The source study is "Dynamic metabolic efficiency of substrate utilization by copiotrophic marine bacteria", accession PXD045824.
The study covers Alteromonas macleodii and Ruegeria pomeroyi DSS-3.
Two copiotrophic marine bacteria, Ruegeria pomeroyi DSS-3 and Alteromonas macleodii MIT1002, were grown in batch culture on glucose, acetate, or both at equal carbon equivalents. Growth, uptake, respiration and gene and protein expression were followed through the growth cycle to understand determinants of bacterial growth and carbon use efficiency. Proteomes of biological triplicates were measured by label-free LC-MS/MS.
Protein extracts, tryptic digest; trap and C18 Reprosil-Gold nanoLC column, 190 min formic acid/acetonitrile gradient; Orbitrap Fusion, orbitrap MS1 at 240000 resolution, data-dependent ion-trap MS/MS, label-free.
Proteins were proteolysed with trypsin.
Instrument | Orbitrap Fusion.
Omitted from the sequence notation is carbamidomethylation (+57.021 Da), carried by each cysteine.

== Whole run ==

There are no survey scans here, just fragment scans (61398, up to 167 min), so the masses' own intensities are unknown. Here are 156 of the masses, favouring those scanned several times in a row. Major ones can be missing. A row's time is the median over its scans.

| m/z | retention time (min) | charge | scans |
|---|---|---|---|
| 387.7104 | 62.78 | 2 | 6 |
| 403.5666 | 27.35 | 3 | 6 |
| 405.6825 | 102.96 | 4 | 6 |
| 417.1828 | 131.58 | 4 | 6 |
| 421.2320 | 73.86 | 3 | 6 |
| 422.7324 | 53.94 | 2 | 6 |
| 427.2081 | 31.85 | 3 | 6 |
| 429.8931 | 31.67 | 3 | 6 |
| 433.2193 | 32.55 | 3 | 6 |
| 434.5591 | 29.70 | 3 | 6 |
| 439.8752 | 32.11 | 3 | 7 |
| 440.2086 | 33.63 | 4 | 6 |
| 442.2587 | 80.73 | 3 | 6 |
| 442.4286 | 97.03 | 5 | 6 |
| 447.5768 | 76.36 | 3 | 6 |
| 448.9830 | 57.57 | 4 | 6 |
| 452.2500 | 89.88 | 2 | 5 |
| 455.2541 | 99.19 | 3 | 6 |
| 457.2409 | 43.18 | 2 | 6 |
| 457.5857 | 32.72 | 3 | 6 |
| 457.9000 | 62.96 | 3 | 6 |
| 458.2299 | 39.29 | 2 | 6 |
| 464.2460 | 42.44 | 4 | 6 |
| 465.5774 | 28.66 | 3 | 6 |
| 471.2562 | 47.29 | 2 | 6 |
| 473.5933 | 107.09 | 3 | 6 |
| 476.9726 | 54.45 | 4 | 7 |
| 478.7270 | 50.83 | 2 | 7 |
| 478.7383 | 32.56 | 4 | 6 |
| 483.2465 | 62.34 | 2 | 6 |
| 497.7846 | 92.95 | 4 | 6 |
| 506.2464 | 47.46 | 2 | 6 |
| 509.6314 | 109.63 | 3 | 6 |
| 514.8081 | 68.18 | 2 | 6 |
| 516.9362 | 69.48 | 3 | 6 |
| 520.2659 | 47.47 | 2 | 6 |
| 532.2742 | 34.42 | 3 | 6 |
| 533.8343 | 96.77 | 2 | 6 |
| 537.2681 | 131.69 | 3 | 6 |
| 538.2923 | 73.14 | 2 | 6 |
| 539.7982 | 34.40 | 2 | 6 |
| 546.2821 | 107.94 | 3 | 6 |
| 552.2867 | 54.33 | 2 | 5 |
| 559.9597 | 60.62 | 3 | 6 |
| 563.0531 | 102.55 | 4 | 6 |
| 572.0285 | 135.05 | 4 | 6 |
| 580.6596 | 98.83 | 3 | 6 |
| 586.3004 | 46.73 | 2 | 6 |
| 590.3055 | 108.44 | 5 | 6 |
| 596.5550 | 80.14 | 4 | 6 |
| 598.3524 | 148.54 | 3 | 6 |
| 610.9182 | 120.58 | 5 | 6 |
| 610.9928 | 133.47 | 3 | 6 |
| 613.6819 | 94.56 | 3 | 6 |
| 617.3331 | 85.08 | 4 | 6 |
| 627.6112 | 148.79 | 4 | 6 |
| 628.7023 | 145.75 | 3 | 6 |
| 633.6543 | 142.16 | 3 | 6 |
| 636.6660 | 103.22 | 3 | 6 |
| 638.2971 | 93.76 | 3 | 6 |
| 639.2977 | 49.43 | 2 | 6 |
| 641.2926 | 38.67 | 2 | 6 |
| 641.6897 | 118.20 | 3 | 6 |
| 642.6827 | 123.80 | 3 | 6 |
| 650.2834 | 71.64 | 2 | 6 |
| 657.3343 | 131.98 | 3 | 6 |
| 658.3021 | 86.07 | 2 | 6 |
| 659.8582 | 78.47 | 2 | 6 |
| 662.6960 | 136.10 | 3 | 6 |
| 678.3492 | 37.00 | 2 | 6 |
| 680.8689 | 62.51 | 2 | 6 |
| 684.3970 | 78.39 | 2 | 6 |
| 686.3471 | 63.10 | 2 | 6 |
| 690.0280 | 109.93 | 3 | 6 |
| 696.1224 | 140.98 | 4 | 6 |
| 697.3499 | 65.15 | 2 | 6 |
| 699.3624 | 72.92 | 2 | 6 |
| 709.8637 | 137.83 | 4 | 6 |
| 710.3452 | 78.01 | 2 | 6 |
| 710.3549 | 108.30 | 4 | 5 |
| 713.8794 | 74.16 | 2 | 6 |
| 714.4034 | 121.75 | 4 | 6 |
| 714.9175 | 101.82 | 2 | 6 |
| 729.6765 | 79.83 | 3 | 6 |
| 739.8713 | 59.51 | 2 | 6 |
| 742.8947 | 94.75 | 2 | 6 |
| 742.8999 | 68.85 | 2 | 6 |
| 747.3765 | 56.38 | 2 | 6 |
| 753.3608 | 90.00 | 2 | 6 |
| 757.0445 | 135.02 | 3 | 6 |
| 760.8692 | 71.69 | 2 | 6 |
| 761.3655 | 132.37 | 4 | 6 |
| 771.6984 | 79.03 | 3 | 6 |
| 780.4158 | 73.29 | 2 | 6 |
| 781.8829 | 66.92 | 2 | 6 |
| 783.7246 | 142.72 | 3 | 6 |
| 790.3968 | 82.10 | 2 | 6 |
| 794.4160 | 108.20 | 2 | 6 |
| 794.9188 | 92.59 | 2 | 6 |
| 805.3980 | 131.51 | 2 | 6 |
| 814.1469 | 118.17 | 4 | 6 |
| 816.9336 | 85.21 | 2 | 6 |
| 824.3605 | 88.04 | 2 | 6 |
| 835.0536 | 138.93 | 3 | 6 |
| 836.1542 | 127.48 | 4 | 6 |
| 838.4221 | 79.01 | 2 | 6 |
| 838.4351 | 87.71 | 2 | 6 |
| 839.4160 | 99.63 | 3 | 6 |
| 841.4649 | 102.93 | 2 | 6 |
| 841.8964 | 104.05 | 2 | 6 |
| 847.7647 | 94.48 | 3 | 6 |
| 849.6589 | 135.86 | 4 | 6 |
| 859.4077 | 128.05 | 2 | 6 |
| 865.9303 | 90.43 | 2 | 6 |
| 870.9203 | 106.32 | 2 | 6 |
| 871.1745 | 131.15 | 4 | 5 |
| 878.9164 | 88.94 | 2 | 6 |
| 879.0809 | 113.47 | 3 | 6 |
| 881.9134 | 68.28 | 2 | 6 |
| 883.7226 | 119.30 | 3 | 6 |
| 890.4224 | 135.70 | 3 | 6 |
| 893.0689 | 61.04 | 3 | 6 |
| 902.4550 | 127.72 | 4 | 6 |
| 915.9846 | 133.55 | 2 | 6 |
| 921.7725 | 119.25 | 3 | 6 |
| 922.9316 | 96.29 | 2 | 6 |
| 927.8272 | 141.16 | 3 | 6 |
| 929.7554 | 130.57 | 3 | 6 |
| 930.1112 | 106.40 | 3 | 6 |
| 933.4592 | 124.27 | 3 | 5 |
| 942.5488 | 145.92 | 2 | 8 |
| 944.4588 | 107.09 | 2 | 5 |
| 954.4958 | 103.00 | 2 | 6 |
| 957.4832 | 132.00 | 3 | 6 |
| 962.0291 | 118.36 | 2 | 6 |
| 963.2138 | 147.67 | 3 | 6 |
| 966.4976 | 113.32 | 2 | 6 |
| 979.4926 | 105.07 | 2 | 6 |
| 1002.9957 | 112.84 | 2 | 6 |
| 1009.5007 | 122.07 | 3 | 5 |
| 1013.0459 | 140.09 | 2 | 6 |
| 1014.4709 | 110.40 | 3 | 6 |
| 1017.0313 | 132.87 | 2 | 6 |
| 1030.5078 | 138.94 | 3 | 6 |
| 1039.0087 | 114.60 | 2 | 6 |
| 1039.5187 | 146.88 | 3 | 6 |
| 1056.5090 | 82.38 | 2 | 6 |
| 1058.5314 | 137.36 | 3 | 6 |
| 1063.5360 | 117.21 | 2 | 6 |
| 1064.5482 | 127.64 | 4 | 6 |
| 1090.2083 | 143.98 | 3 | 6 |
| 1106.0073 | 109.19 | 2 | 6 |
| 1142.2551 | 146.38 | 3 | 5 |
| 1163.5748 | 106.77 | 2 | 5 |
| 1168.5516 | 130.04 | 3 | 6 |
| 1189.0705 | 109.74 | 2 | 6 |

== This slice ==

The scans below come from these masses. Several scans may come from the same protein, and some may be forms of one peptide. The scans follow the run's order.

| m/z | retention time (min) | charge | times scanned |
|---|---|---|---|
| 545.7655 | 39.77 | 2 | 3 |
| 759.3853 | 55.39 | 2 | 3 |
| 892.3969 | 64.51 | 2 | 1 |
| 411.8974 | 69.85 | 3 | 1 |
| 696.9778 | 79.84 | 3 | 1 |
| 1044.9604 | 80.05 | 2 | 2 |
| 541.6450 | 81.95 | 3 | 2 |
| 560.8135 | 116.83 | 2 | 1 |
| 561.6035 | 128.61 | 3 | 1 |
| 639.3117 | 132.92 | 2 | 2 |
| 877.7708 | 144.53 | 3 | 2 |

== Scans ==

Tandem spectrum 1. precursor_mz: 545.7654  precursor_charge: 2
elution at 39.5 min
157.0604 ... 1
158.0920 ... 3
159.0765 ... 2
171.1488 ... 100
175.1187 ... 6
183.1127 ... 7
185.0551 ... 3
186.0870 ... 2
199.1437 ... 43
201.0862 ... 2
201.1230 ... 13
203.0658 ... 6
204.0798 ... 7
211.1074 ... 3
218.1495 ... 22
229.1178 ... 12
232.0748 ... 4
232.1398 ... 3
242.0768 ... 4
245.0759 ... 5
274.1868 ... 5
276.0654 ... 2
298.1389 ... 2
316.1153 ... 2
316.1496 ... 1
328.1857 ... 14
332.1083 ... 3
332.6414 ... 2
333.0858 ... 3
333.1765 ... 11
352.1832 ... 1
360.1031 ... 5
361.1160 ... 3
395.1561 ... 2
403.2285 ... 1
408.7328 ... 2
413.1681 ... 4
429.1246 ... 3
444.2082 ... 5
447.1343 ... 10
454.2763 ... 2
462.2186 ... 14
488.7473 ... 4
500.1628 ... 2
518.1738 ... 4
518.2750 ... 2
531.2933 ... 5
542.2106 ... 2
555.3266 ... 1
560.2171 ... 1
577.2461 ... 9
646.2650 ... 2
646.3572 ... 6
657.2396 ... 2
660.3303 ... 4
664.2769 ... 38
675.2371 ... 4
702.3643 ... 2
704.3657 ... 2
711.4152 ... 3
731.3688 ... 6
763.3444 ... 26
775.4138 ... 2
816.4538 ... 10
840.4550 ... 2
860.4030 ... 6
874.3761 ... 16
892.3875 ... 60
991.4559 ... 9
Fragment assignments: a2 at 171.15; y8 at 892.39; b2 at 199.14; y6 at 664.28; y7 at 763.34; y2 at 218.15; y8-H2O at 874.38; y4 at 462.22; b3 at 328.19; y2-NH3 at 201.12; internal VE at 229.12; y3 at 333.18; internal SDED at 447.13; y5 at 577.25; y9 at 991.46; internal SD at 203.07; y4-H2O at 444.21; internal DE at 245.08; internal DED at 360.10; internal SDE at 332.11; internal VE-H2O at 211.11; internal SD-H2O at 185.06; y6 2+ at 332.64; y6-H2O at 646.27; internal EDA at 316.12; y3-NH3 at 316.15; y5-NH3 at 560.22
Top candidate: VVEVSDEDAK (prob. 99%)
From: Ribosome-binding ATPase YchF (ychF, Q5LV85)

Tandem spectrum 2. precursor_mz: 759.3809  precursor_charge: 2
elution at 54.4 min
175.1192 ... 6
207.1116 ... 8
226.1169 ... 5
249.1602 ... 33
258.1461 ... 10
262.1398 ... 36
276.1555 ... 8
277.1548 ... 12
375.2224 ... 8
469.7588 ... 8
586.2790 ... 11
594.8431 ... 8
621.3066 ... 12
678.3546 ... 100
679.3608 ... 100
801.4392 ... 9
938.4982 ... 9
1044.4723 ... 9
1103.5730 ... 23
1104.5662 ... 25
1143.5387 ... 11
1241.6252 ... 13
Fragment assignments: y2 at 262.14; a2 at 249.16; y11 at 1241.63; y11 2+ at 621.31; b2 at 277.15; b10 at 1143.54; y7 at 801.44; b9 at 1044.47; y8 at 938.50; y3 at 375.22; y8 2+ at 469.76
Top candidate: LYSTDHAQQVIDK (prob. 99%)
From: Acyl-CoA dehydrogenase family protein (SPOA0403, Q5LKH8)

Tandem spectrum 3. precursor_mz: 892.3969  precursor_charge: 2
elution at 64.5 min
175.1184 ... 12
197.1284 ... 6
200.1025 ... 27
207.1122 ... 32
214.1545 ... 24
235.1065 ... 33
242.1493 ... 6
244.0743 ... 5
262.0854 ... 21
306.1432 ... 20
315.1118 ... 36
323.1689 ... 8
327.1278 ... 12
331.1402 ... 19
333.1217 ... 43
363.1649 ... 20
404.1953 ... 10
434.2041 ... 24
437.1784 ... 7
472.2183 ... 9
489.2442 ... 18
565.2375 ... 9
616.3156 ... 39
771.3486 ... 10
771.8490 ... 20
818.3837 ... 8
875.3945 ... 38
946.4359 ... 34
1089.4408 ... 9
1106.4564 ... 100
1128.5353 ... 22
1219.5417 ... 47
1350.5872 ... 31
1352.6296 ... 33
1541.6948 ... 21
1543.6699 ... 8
Fragment assignments: y11 at 1106.46; y12 at 1219.54; y6 at 616.32; y9 at 875.39; y10 at 946.44; b2 at 235.11; a2 at 207.11; y13 at 1350.59; internal AQ at 200.10; b4 at 434.20; b3 at 306.14; internal YAQ at 363.16; internal AQM at 331.14; y1 at 175.12; b5 at 565.24; y11-NH3 at 1089.44; y8 at 818.38
Top candidate: AYAQMICAGSDGQNAAR (prob. 99%)
From: NADPH-dependent FMN reductase-like domain-containing protein (SPO0221, Q5LX19)

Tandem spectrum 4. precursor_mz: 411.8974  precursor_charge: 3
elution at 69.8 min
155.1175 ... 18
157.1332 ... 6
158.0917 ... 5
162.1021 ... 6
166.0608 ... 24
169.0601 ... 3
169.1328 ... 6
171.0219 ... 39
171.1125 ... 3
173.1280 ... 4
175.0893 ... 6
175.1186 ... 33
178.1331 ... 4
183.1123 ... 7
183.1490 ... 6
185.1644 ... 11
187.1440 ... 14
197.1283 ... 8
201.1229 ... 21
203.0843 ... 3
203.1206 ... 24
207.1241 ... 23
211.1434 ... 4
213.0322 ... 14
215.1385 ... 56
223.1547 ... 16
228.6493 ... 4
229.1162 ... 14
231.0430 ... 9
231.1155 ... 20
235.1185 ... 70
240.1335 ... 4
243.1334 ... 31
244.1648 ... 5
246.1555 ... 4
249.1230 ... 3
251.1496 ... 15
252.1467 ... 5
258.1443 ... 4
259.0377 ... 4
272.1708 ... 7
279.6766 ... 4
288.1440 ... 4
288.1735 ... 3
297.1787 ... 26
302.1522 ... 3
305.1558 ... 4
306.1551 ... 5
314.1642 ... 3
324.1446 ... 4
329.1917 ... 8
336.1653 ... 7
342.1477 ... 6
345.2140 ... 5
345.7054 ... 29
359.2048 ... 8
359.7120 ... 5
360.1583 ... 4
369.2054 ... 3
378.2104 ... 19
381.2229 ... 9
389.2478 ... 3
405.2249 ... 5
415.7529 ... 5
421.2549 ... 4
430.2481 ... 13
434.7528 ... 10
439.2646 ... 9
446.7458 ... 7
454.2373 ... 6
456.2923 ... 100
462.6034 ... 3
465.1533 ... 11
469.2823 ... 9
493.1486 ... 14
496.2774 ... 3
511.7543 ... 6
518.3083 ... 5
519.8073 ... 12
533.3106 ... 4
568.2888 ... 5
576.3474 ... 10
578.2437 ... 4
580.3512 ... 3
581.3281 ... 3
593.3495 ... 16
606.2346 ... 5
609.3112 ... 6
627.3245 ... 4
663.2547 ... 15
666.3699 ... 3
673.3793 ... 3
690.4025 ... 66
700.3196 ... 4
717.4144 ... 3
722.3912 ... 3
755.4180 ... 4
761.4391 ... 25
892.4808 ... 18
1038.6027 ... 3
Fragment assignments: y4 at 456.29; y6 at 690.40; a2 at 215.14; y1 at 175.12; b2 at 243.13; y6 2+ at 345.71; y5 2+ at 297.18; y7 at 761.44; y8 at 892.48; y5 at 593.35; y4-NH3 at 439.26; y7 2+ at 381.22; y8 2+ at 446.75; internal EVM-H2O at 342.15; internal APH at 306.16; y1-NH3 at 158.09; internal EVM at 360.16; y2 at 246.16; y4 2+ at 228.65; y9 2+ at 496.28; y6-NH3 at 673.38; internal VMA at 302.15
Top candidate: LEVMAPHPLAR (prob. 99%)
From: Acyl-CoA dehydrogenase family protein (SPOA0403, Q5LKH8)

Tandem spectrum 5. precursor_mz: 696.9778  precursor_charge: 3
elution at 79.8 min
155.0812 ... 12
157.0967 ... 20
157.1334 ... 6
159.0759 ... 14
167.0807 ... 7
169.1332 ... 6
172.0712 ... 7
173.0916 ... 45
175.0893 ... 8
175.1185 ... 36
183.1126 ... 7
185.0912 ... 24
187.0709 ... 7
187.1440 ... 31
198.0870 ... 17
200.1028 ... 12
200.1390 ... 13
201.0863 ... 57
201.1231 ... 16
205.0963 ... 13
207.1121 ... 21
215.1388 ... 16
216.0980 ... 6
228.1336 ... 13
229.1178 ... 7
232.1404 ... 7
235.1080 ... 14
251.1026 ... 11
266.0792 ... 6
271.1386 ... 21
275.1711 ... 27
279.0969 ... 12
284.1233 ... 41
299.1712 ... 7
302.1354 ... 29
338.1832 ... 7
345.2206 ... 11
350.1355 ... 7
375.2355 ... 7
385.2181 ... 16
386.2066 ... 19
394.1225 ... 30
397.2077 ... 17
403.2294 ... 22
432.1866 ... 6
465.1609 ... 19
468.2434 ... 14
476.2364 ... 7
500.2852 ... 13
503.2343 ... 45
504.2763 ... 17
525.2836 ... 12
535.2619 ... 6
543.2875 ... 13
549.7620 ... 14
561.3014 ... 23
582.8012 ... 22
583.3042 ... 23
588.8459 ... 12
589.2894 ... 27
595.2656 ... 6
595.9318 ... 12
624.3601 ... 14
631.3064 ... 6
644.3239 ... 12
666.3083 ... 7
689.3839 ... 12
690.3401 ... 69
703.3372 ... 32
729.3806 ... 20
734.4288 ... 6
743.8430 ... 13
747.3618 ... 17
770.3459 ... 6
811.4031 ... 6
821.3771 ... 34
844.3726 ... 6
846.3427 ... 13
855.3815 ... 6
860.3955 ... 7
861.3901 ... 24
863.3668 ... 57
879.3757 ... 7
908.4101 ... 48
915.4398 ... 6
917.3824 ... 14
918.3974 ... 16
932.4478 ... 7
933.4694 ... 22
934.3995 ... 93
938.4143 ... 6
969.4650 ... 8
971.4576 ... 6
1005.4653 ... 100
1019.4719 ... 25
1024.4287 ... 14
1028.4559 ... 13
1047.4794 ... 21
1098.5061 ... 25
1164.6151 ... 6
Fragment assignments: y9 at 934.40; y8 at 863.37; b2 at 201.09; a2 at 173.09; b3-H2O at 284.12; y7 at 703.34; internal YDD at 394.12; b3 at 302.14; y3 at 275.17; y6 at 589.29; y4 at 403.23; y10 at 1047.48; y4-NH3 at 386.21; internal AYDD at 465.16; b4-H2O at 397.21; y2-NH3 at 201.12; y4-H2O at 385.22; b5-H2O at 468.24; y9-NH3 at 917.38; b9-H2O at 1024.43; y8-NH3 at 846.34; y2-H2O at 200.14; internal AYD at 350.14; b8 at 879.38; b6-H2O at 631.31; y8 2+ at 432.19
Top candidate: AETIAYDDYIACNGEQGAK (prob. 99%)
From: Ribosome-binding ATPase YchF (ychF, Q5LV85)
Probable second peptide in the scan: AASRPVNDSAEVAQVGTISANGESEIGR (4+, m/z 697.10): y1 at 175.12; y2 at 232.14; y5 at 561.30; y6 at 690.34; y7 at 747.36; b8 at 811.40; y9 at 932.45; y10 at 1019.47

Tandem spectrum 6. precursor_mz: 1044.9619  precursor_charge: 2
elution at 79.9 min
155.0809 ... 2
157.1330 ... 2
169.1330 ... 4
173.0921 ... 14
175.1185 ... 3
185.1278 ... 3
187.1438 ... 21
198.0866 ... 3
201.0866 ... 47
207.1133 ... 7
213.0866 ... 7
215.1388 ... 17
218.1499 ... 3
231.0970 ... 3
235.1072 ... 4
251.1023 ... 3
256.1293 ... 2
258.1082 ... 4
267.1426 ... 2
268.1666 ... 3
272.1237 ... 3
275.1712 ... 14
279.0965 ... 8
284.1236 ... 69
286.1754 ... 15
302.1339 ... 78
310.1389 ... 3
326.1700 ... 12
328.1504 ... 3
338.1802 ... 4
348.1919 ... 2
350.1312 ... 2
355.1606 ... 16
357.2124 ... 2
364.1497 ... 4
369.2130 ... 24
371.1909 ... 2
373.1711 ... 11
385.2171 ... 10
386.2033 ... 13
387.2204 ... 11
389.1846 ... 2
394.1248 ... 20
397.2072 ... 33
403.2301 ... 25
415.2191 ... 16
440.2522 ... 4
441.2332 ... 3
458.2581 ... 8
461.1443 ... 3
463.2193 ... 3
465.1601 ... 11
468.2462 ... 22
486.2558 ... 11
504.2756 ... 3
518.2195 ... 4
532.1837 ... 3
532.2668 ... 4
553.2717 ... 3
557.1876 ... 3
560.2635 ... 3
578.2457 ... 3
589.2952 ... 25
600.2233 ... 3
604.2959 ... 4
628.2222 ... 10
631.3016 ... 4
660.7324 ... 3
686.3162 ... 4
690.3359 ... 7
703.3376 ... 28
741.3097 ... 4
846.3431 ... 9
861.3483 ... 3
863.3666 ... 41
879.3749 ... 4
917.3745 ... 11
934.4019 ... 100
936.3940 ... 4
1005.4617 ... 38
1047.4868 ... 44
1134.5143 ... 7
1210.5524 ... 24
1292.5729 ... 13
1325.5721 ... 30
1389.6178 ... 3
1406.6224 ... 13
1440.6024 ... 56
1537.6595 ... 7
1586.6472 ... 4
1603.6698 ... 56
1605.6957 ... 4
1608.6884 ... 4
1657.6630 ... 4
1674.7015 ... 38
The same neutral mass as scan 5, in a different charge state and at about the same time. Shared peaks include scan 5's b8, y3, y4, y6, y7, y8, y9 and y10.
Fragment assignments: y9 at 934.40; b3 at 302.13; b3-H2O at 284.12; y13 at 1440.60; y14 at 1603.67; b2 at 201.09; y10 at 1047.49; y8 at 863.37; y15 at 1674.70; b4-H2O at 397.21; y12 at 1325.57; y7 at 703.34; y4 at 403.23; y6 at 589.30; y11 at 1210.55; b5-H2O at 468.25; internal TI-CO at 187.14; internal YDD at 394.12; internal TI at 215.14; b4 at 415.22; internal TIA at 286.18; a2 at 173.09; y3 at 275.17; y4-NH3 at 386.20; y9-NH3 at 917.37; a4 at 387.22; b5 at 486.26; internal AYDD at 465.16; y4-H2O at 385.22; y8-NH3 at 846.34; a5 at 458.26; internal YD at 279.10; internal ET-H2O at 213.09; internal AY-CO at 207.11; y14-NH3 at 1586.65; y5 at 532.27; internal EQ at 258.11; b6-H2O at 631.30; y7-NH3 at 686.32; internal AY at 235.11; b8 at 879.37; internal IA at 185.13; internal CNGE at 461.14; internal IAYD at 463.22; internal ET at 231.10; internal TIA-H2O at 268.17; internal YDDY at 557.19; y2 at 218.15; internal YD-CO at 251.10; internal IAY at 348.19; internal IA-CO at 157.13
Top candidate: AETIAYDDYIACNGEQGAK (prob. 99%)
From: Ribosome-binding ATPase YchF (ychF, Q5LV85)
Probable second peptide in the scan: GSALHAM(+15.99)NGTEPSMGEESIR (2+, m/z 1045.47): y1 at 175.12; y4 at 504.28; y9 at 1005.46; y10 at 1134.51; y12 at 1292.57; y13 at 1406.62

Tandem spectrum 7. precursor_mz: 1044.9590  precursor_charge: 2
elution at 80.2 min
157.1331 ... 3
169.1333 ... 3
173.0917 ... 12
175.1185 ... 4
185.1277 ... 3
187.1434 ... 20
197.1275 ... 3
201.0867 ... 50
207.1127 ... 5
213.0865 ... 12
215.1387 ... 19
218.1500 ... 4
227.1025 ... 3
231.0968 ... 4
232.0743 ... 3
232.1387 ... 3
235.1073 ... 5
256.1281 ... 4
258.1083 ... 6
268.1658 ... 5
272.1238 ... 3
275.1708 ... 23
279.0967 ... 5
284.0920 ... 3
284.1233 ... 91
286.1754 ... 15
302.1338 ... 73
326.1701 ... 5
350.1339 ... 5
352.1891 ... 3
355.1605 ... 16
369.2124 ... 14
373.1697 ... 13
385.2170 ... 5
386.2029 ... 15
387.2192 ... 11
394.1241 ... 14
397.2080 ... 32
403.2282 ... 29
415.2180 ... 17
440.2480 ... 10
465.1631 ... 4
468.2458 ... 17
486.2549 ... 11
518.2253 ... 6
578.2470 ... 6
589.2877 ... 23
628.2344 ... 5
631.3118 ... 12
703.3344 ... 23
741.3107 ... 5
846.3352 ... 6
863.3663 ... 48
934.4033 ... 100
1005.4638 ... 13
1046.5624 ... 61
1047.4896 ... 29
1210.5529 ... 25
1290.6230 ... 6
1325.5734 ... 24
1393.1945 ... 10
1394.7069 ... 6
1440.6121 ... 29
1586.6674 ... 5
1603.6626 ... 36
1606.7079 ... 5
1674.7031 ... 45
The same precursor as scan 6 and at about the same time. Recurring here: scan 6's y8, y9, y10, y11, y12, y13, y14 and y15.
Fragment assignments: y9 at 934.40; b3-H2O at 284.12; b3 at 302.13; b2 at 201.09; y8 at 863.37; y15 at 1674.70; y14 at 1603.66; b4-H2O at 397.21; y4 at 403.23; y13 at 1440.61; y10 at 1047.49; y11 at 1210.55; y12 at 1325.57; y3 at 275.17; y6 at 589.29; y7 at 703.33; internal TI-CO at 187.14; internal TI at 215.14; b4 at 415.22; b5-H2O at 468.25; y4-NH3 at 386.20; internal TIA at 286.18; internal YDD at 394.12; a2 at 173.09; internal ET-H2O at 213.09; b6-H2O at 631.31; b5 at 486.25; internal EQ at 258.11; y8-NH3 at 846.34; internal AY-CO at 207.11; y4-H2O at 385.22; internal YD at 279.10; internal AYD at 350.13; internal AY at 235.11; internal TIA-H2O at 268.17; internal ET at 231.10; y2 at 218.15; internal AYDD at 465.16; internal IA-CO at 157.13; internal TI-H2O at 197.13; internal IA at 185.13; internal AC at 232.07
Top candidate: AETIAYDDYIACNGEQGAK (prob. 99%)
From: Ribosome-binding ATPase YchF (ychF, Q5LV85)

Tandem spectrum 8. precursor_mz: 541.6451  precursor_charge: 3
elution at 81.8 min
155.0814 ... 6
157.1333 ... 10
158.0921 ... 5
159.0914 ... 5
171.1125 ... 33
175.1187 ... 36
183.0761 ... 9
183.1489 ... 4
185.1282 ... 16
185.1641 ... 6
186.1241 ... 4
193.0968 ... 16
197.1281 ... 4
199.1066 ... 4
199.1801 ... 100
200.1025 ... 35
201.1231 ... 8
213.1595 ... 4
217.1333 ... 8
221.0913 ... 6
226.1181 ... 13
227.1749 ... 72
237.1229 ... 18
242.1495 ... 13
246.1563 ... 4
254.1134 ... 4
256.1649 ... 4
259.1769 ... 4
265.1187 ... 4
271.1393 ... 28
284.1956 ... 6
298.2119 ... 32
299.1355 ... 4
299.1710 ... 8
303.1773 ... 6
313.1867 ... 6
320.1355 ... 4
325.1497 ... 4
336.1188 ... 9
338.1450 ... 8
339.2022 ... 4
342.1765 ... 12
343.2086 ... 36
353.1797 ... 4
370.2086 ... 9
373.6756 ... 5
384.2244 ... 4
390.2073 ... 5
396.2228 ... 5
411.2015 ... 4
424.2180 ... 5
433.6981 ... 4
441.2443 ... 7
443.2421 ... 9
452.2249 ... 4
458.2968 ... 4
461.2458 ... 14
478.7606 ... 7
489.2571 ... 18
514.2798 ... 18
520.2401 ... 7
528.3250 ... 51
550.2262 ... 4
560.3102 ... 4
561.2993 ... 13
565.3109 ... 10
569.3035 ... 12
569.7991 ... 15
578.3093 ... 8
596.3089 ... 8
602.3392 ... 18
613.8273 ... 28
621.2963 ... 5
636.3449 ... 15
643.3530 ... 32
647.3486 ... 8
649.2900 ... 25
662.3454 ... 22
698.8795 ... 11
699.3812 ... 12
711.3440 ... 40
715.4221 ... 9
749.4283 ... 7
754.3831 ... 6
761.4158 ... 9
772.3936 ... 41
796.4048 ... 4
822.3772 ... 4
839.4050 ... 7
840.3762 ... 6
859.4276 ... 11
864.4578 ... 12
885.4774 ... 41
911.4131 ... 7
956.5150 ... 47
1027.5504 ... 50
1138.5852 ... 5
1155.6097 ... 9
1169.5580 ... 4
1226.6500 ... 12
Fragment assignments: a2 at 199.18; b2 at 227.17; y5 at 528.33; y10 at 1027.55; y9 at 956.52; y7 at 772.39; y8 at 885.48; y3 at 343.21; y1 at 175.12; internal AQ at 200.10; internal AV at 171.11; y6 at 643.35; b3 at 298.21; internal AQA at 271.14; y12 2+ at 613.83; y10 2+ at 514.28; internal LA at 185.13; y11-NH3 2+ at 569.80; internal AVA at 242.15; y11-H2O 2+ at 569.30; internal AQAA at 342.18; y12 at 1226.65; y14 2+ M+1 at 699.38; y14 2+ at 698.88; internal LA-CO at 157.13; internal AVAQ at 370.21; y8 2+ at 443.24; y11 at 1155.61; y11 2+ at 578.31; internal VAQ at 299.17; y9 2+ at 478.76; internal LAV at 284.20; y7-H2O at 754.38; y1-NH3 at 158.09; y11-NH3 at 1138.59; internal AAL at 256.16; internal QAAL at 384.22; y2 at 246.16; internal GK at 186.12
Top candidate: LLAVAQAALEDGKPAR (prob. 99%)
From: Ribosome-binding ATPase YchF (ychF, Q5LV85)
Probable second peptide in the scan: EAHPDVPIVTASLDR (3+, m/z 540.62): b3 at 338.15; b5 at 550.23; y5 at 561.30; b6 at 649.29; y6 at 662.35; y7 at 761.42; b8 at 859.43

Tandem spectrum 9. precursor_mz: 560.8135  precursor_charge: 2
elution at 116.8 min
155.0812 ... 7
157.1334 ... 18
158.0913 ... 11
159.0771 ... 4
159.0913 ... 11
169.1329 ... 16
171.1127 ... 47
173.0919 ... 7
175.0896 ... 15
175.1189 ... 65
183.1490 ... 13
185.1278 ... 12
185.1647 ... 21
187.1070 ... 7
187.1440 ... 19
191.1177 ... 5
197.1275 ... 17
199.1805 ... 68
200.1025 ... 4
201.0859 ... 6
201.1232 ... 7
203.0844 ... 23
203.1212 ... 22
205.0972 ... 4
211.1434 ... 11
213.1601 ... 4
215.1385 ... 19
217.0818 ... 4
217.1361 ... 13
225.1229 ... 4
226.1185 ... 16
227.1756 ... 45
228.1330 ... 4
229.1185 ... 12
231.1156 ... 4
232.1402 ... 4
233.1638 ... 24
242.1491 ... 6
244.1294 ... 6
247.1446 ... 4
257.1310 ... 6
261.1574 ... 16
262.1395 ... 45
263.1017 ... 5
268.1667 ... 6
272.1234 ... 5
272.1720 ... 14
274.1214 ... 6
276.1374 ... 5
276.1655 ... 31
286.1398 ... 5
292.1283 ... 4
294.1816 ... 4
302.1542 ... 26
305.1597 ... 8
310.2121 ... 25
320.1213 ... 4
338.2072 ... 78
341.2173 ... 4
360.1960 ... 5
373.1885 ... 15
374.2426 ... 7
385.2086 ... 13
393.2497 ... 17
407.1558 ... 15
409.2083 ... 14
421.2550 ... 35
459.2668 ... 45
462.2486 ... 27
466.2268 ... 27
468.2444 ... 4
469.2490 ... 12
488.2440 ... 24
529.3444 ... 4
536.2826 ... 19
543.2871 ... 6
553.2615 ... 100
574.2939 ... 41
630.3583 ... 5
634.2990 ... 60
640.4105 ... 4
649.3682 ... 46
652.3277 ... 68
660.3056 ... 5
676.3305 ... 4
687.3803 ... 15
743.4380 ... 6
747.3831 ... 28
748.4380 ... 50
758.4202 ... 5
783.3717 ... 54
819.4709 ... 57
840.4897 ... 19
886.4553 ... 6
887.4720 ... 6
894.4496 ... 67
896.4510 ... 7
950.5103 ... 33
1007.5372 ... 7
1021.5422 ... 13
Fragment assignments: y1 at 175.12; y7 at 819.47; y6 at 748.44; b2 at 171.11; y5 at 649.37; y3 at 421.26; y8 at 950.51; b3 at 302.15; y4 at 536.28; b4 at 373.19; y9 at 1021.54; y1-NH3 at 158.09; y2-NH3 at 305.16; internal AMA at 274.12
Top candidate: VAMAVLDVFR (prob. 99%)
From: Acyl-CoA dehydrogenase family protein (SPOA0403, Q5LKH8)

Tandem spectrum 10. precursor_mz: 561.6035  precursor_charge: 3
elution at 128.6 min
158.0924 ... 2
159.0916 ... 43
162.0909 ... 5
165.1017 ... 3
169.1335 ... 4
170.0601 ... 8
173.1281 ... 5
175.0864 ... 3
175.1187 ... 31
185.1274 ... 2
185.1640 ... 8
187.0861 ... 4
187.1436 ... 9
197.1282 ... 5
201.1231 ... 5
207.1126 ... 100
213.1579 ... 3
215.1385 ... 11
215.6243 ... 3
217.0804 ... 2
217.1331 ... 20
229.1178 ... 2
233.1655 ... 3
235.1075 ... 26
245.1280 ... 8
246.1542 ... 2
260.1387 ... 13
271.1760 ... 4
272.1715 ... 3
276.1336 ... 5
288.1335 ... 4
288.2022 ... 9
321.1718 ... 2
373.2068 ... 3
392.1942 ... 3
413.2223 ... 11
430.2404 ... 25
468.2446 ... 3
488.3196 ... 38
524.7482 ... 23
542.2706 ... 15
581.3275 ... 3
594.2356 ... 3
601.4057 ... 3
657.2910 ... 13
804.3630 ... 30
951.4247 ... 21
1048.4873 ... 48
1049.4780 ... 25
Fragment assignments: y3 2+ at 207.11; y8 at 1048.49; immonium W at 159.09; y1 at 175.12; y6 at 804.36; b2 at 235.11; y8 2+ at 524.75; y7 at 951.42; internal PF-CO at 217.13; y4 at 542.27; internal TW-CO at 260.14; y5 at 657.29; internal LT at 215.14; y3 at 413.22; internal LT-CO at 187.14; internal PF at 245.13; internal LT-H2O at 197.13; internal TW at 288.13; internal PFF at 392.19; y1-NH3 at 158.09
Top candidate: SFLTWPFFDETHR (prob. 99%)
From: Acyl-CoA dehydrogenase family protein (SPOA0403, Q5LKH8)

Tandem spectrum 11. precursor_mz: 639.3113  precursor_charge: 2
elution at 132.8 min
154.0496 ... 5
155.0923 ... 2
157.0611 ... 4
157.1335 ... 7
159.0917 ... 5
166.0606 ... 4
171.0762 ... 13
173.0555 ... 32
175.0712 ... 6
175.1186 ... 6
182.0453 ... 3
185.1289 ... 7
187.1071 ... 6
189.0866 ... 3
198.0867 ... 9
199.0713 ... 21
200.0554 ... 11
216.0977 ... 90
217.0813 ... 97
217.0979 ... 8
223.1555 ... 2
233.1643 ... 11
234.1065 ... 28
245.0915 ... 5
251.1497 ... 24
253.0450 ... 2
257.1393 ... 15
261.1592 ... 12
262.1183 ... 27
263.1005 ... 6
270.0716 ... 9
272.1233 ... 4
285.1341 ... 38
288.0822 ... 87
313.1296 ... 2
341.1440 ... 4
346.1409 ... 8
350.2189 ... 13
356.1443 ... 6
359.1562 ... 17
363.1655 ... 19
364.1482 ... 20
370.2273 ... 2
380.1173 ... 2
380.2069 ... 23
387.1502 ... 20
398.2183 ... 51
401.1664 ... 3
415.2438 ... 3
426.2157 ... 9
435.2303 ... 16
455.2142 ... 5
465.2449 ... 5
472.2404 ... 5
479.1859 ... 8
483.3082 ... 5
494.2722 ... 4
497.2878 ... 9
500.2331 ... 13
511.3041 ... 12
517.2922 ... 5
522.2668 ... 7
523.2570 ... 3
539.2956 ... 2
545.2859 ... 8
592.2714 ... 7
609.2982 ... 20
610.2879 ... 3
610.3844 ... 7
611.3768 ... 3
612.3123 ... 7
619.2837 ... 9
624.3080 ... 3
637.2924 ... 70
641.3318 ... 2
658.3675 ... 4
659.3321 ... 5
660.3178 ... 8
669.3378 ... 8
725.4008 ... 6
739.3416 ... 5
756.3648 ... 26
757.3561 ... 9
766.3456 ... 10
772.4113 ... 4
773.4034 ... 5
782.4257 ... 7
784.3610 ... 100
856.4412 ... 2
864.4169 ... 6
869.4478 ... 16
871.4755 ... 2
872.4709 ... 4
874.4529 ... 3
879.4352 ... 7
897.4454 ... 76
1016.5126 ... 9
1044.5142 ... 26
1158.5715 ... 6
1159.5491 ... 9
Fragment assignments: b7 at 784.36; y2-NH3 at 217.08; y2-H2O at 216.10; b3 at 288.08; b8 at 897.45; b6 at 637.29; internal LHF at 398.22; internal HF at 285.13; b2 at 173.06; y2 at 234.11; internal FN at 262.12; a7 at 756.36; b9 at 1044.51; internal LH at 251.15; b4 at 387.15; a6 at 609.30; y3-NH3 at 364.15; y3-H2O at 363.17; a4 at 359.16; a8 at 869.45; internal HF-CO at 257.14; b5 at 500.23; internal VLH at 350.22; internal FL at 261.16; internal LHFL at 511.30; internal FL-CO at 233.16; b7-H2O at 766.35; internal VLHF at 497.29; a9 at 1016.51; b3-H2O at 270.07; b6-H2O at 619.28; internal HFLF at 545.29; b8-H2O at 879.44; internal FLFN at 522.27; internal DVLH at 465.24; a5 at 472.24; internal GDV at 272.12; y7-NH3 at 874.45; y5-NH3 at 624.31; internal LH-CO at 223.16; y5 at 641.33
Top candidate: DGDVLHFLFNT (prob. 99%)
From: Ribosome-binding ATPase YchF (ychF, Q5LV85)

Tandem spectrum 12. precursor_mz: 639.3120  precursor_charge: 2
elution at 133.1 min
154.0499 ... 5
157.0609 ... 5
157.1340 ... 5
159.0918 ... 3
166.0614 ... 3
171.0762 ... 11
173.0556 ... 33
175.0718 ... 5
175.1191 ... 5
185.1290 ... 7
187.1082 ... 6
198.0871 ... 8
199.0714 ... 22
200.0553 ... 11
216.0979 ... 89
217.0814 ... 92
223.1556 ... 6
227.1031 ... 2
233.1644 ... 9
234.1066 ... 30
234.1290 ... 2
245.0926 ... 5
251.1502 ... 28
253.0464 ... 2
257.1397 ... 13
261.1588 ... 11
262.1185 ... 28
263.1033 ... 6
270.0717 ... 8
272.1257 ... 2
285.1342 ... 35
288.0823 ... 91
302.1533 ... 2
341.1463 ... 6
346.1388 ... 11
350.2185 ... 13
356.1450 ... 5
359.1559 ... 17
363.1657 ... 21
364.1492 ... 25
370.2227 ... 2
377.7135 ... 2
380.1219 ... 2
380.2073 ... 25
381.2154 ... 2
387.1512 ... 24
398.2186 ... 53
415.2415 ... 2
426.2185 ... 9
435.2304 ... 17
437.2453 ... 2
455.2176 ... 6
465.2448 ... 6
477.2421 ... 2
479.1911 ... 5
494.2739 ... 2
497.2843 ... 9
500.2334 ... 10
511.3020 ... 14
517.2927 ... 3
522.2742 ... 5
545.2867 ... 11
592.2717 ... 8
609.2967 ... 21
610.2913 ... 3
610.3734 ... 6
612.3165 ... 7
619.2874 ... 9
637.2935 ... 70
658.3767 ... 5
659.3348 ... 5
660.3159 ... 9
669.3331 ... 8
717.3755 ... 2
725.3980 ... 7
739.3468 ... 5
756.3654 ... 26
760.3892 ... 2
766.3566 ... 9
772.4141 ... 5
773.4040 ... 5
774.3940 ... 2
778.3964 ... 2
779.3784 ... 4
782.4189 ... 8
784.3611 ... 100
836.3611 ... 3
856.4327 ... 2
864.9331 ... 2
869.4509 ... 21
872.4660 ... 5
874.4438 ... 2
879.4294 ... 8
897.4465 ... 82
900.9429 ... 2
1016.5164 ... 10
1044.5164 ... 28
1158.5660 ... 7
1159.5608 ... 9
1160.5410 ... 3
The same precursor as scan 11 and at about the same time. Shared peaks include that scan's b3, b4, b5, b6, b7, b8, b9 and y2.
Fragment assignments: b7 at 784.36; y2-NH3 at 217.08; b3 at 288.08; y2-H2O at 216.10; b8 at 897.45; b6 at 637.29; internal LHF at 398.22; internal HF at 285.13; b2 at 173.06; y2 at 234.11; internal FN at 262.12; b9 at 1044.52; internal LH at 251.15; a7 at 756.37; y3-NH3 at 364.15; b4 at 387.15; a6 at 609.30; y3-H2O at 363.17; a8 at 869.45; a4 at 359.16; internal LHFL at 511.30; internal VLH at 350.22; internal HF-CO at 257.14; internal FL at 261.16; internal HFLF at 545.29; a9 at 1016.52; b5 at 500.23; b7-H2O at 766.36; internal VLHF at 497.28; b6-H2O at 619.29; internal FL-CO at 233.16; b10 M+1 at 1159.56; b3-H2O at 270.07; b8-H2O at 879.43; b10 at 1158.57; internal LH-CO at 223.16; internal DVLH at 465.24; internal FLFN at 522.27; internal GDV at 272.13; y7-NH3 at 874.44
Top candidate: DGDVLHFLFNT (prob. 99%)
From: Ribosome-binding ATPase YchF (ychF, Q5LV85)

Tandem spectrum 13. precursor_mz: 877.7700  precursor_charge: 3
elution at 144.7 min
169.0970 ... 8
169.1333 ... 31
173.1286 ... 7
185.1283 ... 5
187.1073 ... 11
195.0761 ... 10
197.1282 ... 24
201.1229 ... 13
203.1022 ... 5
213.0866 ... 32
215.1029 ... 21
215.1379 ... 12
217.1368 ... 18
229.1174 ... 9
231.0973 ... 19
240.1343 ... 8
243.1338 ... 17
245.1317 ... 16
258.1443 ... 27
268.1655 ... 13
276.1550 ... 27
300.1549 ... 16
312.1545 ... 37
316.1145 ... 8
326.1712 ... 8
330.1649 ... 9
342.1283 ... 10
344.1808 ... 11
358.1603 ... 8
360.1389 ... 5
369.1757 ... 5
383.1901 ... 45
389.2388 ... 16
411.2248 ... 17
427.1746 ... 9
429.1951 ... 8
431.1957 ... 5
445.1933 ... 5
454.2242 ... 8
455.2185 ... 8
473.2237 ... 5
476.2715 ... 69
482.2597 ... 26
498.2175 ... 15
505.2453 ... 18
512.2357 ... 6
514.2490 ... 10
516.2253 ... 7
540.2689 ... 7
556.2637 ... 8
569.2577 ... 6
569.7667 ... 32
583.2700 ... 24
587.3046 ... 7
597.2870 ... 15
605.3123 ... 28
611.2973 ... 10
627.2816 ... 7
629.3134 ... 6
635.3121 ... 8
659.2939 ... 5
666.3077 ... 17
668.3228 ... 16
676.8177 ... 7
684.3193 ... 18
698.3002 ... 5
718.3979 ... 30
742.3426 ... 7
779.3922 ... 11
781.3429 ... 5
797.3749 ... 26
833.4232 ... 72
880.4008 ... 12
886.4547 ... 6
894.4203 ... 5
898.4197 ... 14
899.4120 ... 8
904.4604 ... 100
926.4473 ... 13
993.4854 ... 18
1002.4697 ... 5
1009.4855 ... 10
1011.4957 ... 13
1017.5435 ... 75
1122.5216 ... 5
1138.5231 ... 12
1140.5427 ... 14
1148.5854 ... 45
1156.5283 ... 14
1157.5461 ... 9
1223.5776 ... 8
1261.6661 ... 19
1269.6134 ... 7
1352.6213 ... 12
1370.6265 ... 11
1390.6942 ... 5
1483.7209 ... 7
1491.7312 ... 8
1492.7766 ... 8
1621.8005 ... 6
Fragment assignments: y8 at 904.46; y9 at 1017.54; y7 at 833.42; y4 at 476.27; internal DPVA at 383.19; y10 at 1148.59; b3 at 312.15; internal DP at 213.09; internal PV-CO at 169.13; y6 at 718.40; y5 at 605.31; y2 at 276.16; y2-H2O at 258.14; b8 at 797.37; b5 at 482.26; internal PV at 197.13; internal PVADAE at 583.27; b2 at 215.10; y11 at 1261.67; internal ET at 231.10; b10-H2O at 993.49; internal LM-CO at 217.14; b4 at 411.22; internal IE at 243.13; internal LM at 245.13; b7 at 668.32; internal LAD at 300.15; y3 at 389.24; b6 at 597.29; b11 at 1140.54; b9 at 898.42; b10 at 1011.50; internal SI at 201.12; internal PVA at 268.17; b13-H2O at 1352.62; internal TI at 215.14; b9-H2O at 880.40; internal ETI at 344.18; a2 at 187.11; b13 at 1370.63; y18-NH3 2+ at 1009.49; internal ETE-H2O at 342.13; internal DL at 229.12; internal LES at 330.16; internal ETI-H2O at 326.17; internal DAE at 316.11; b12-H2O at 1223.58; internal ADLE at 429.20; internal DLE at 358.16; b14 at 1483.72; internal SI-CO at 173.13; y5-H2O at 587.30; y8-H2O at 886.45; internal DLES at 445.19; b11-H2O at 1122.52; internal ETE at 360.14; internal MLAD at 431.20; internal ET-CO at 203.10; internal LA at 185.13; internal ETIE at 473.22
Top candidate: VDPVADAETIETELMLADLESIEK (prob. 99%)
From: Ribosome-binding ATPase YchF (ychF, Q5LV85)

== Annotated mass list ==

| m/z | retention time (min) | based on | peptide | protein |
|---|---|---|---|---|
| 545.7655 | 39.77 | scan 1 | VVEVSDEDAK | ychF |
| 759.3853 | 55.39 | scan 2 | LYSTDHAQQVIDK | Acyl-CoA dehydrogenase family protein (Q5LKH8) |
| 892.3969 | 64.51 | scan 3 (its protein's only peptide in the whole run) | AYAQMICAGSDGQNAAR | NADPH-dependent FMN reductase-like domain-containing protein (Q5LX19) (rests on one peptide) |
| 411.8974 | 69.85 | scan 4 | LEVMAPHPLAR | Acyl-CoA dehydrogenase family protein (Q5LKH8) |
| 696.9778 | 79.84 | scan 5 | AETIAYDDYIACNGEQGAK | ychF |
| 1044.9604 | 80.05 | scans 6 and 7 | AETIAYDDYIACNGEQGAK | ychF |
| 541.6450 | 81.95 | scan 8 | LLAVAQAALEDGKPAR | ychF |
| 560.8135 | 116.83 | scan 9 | VAMAVLDVFR | Acyl-CoA dehydrogenase family protein (Q5LKH8) |
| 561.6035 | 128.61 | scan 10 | SFLTWPFFDETHR | Acyl-CoA dehydrogenase family protein (Q5LKH8) |
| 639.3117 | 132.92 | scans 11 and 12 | DGDVLHFLFNT | ychF |
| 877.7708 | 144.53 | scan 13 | VDPVADAETIETELMLADLESIEK | ychF |

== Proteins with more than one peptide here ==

- Scans 1, 5, 6, 7, 8, 11, 12 and 13: 5 peptides of Ribosome-binding ATPase YchF (ychF, Q5LV85). These scans cover residues 120-143, 165-190, 321-339 and 355-365 of its 365 residues.
- Scans 2, 4, 9 and 10: 4 peptides of Acyl-CoA dehydrogenase family protein (SPOA0403, Q5LKH8). These scans cover residues 5-17, 199-209, 232-241 and 320-332 of its 380 residues.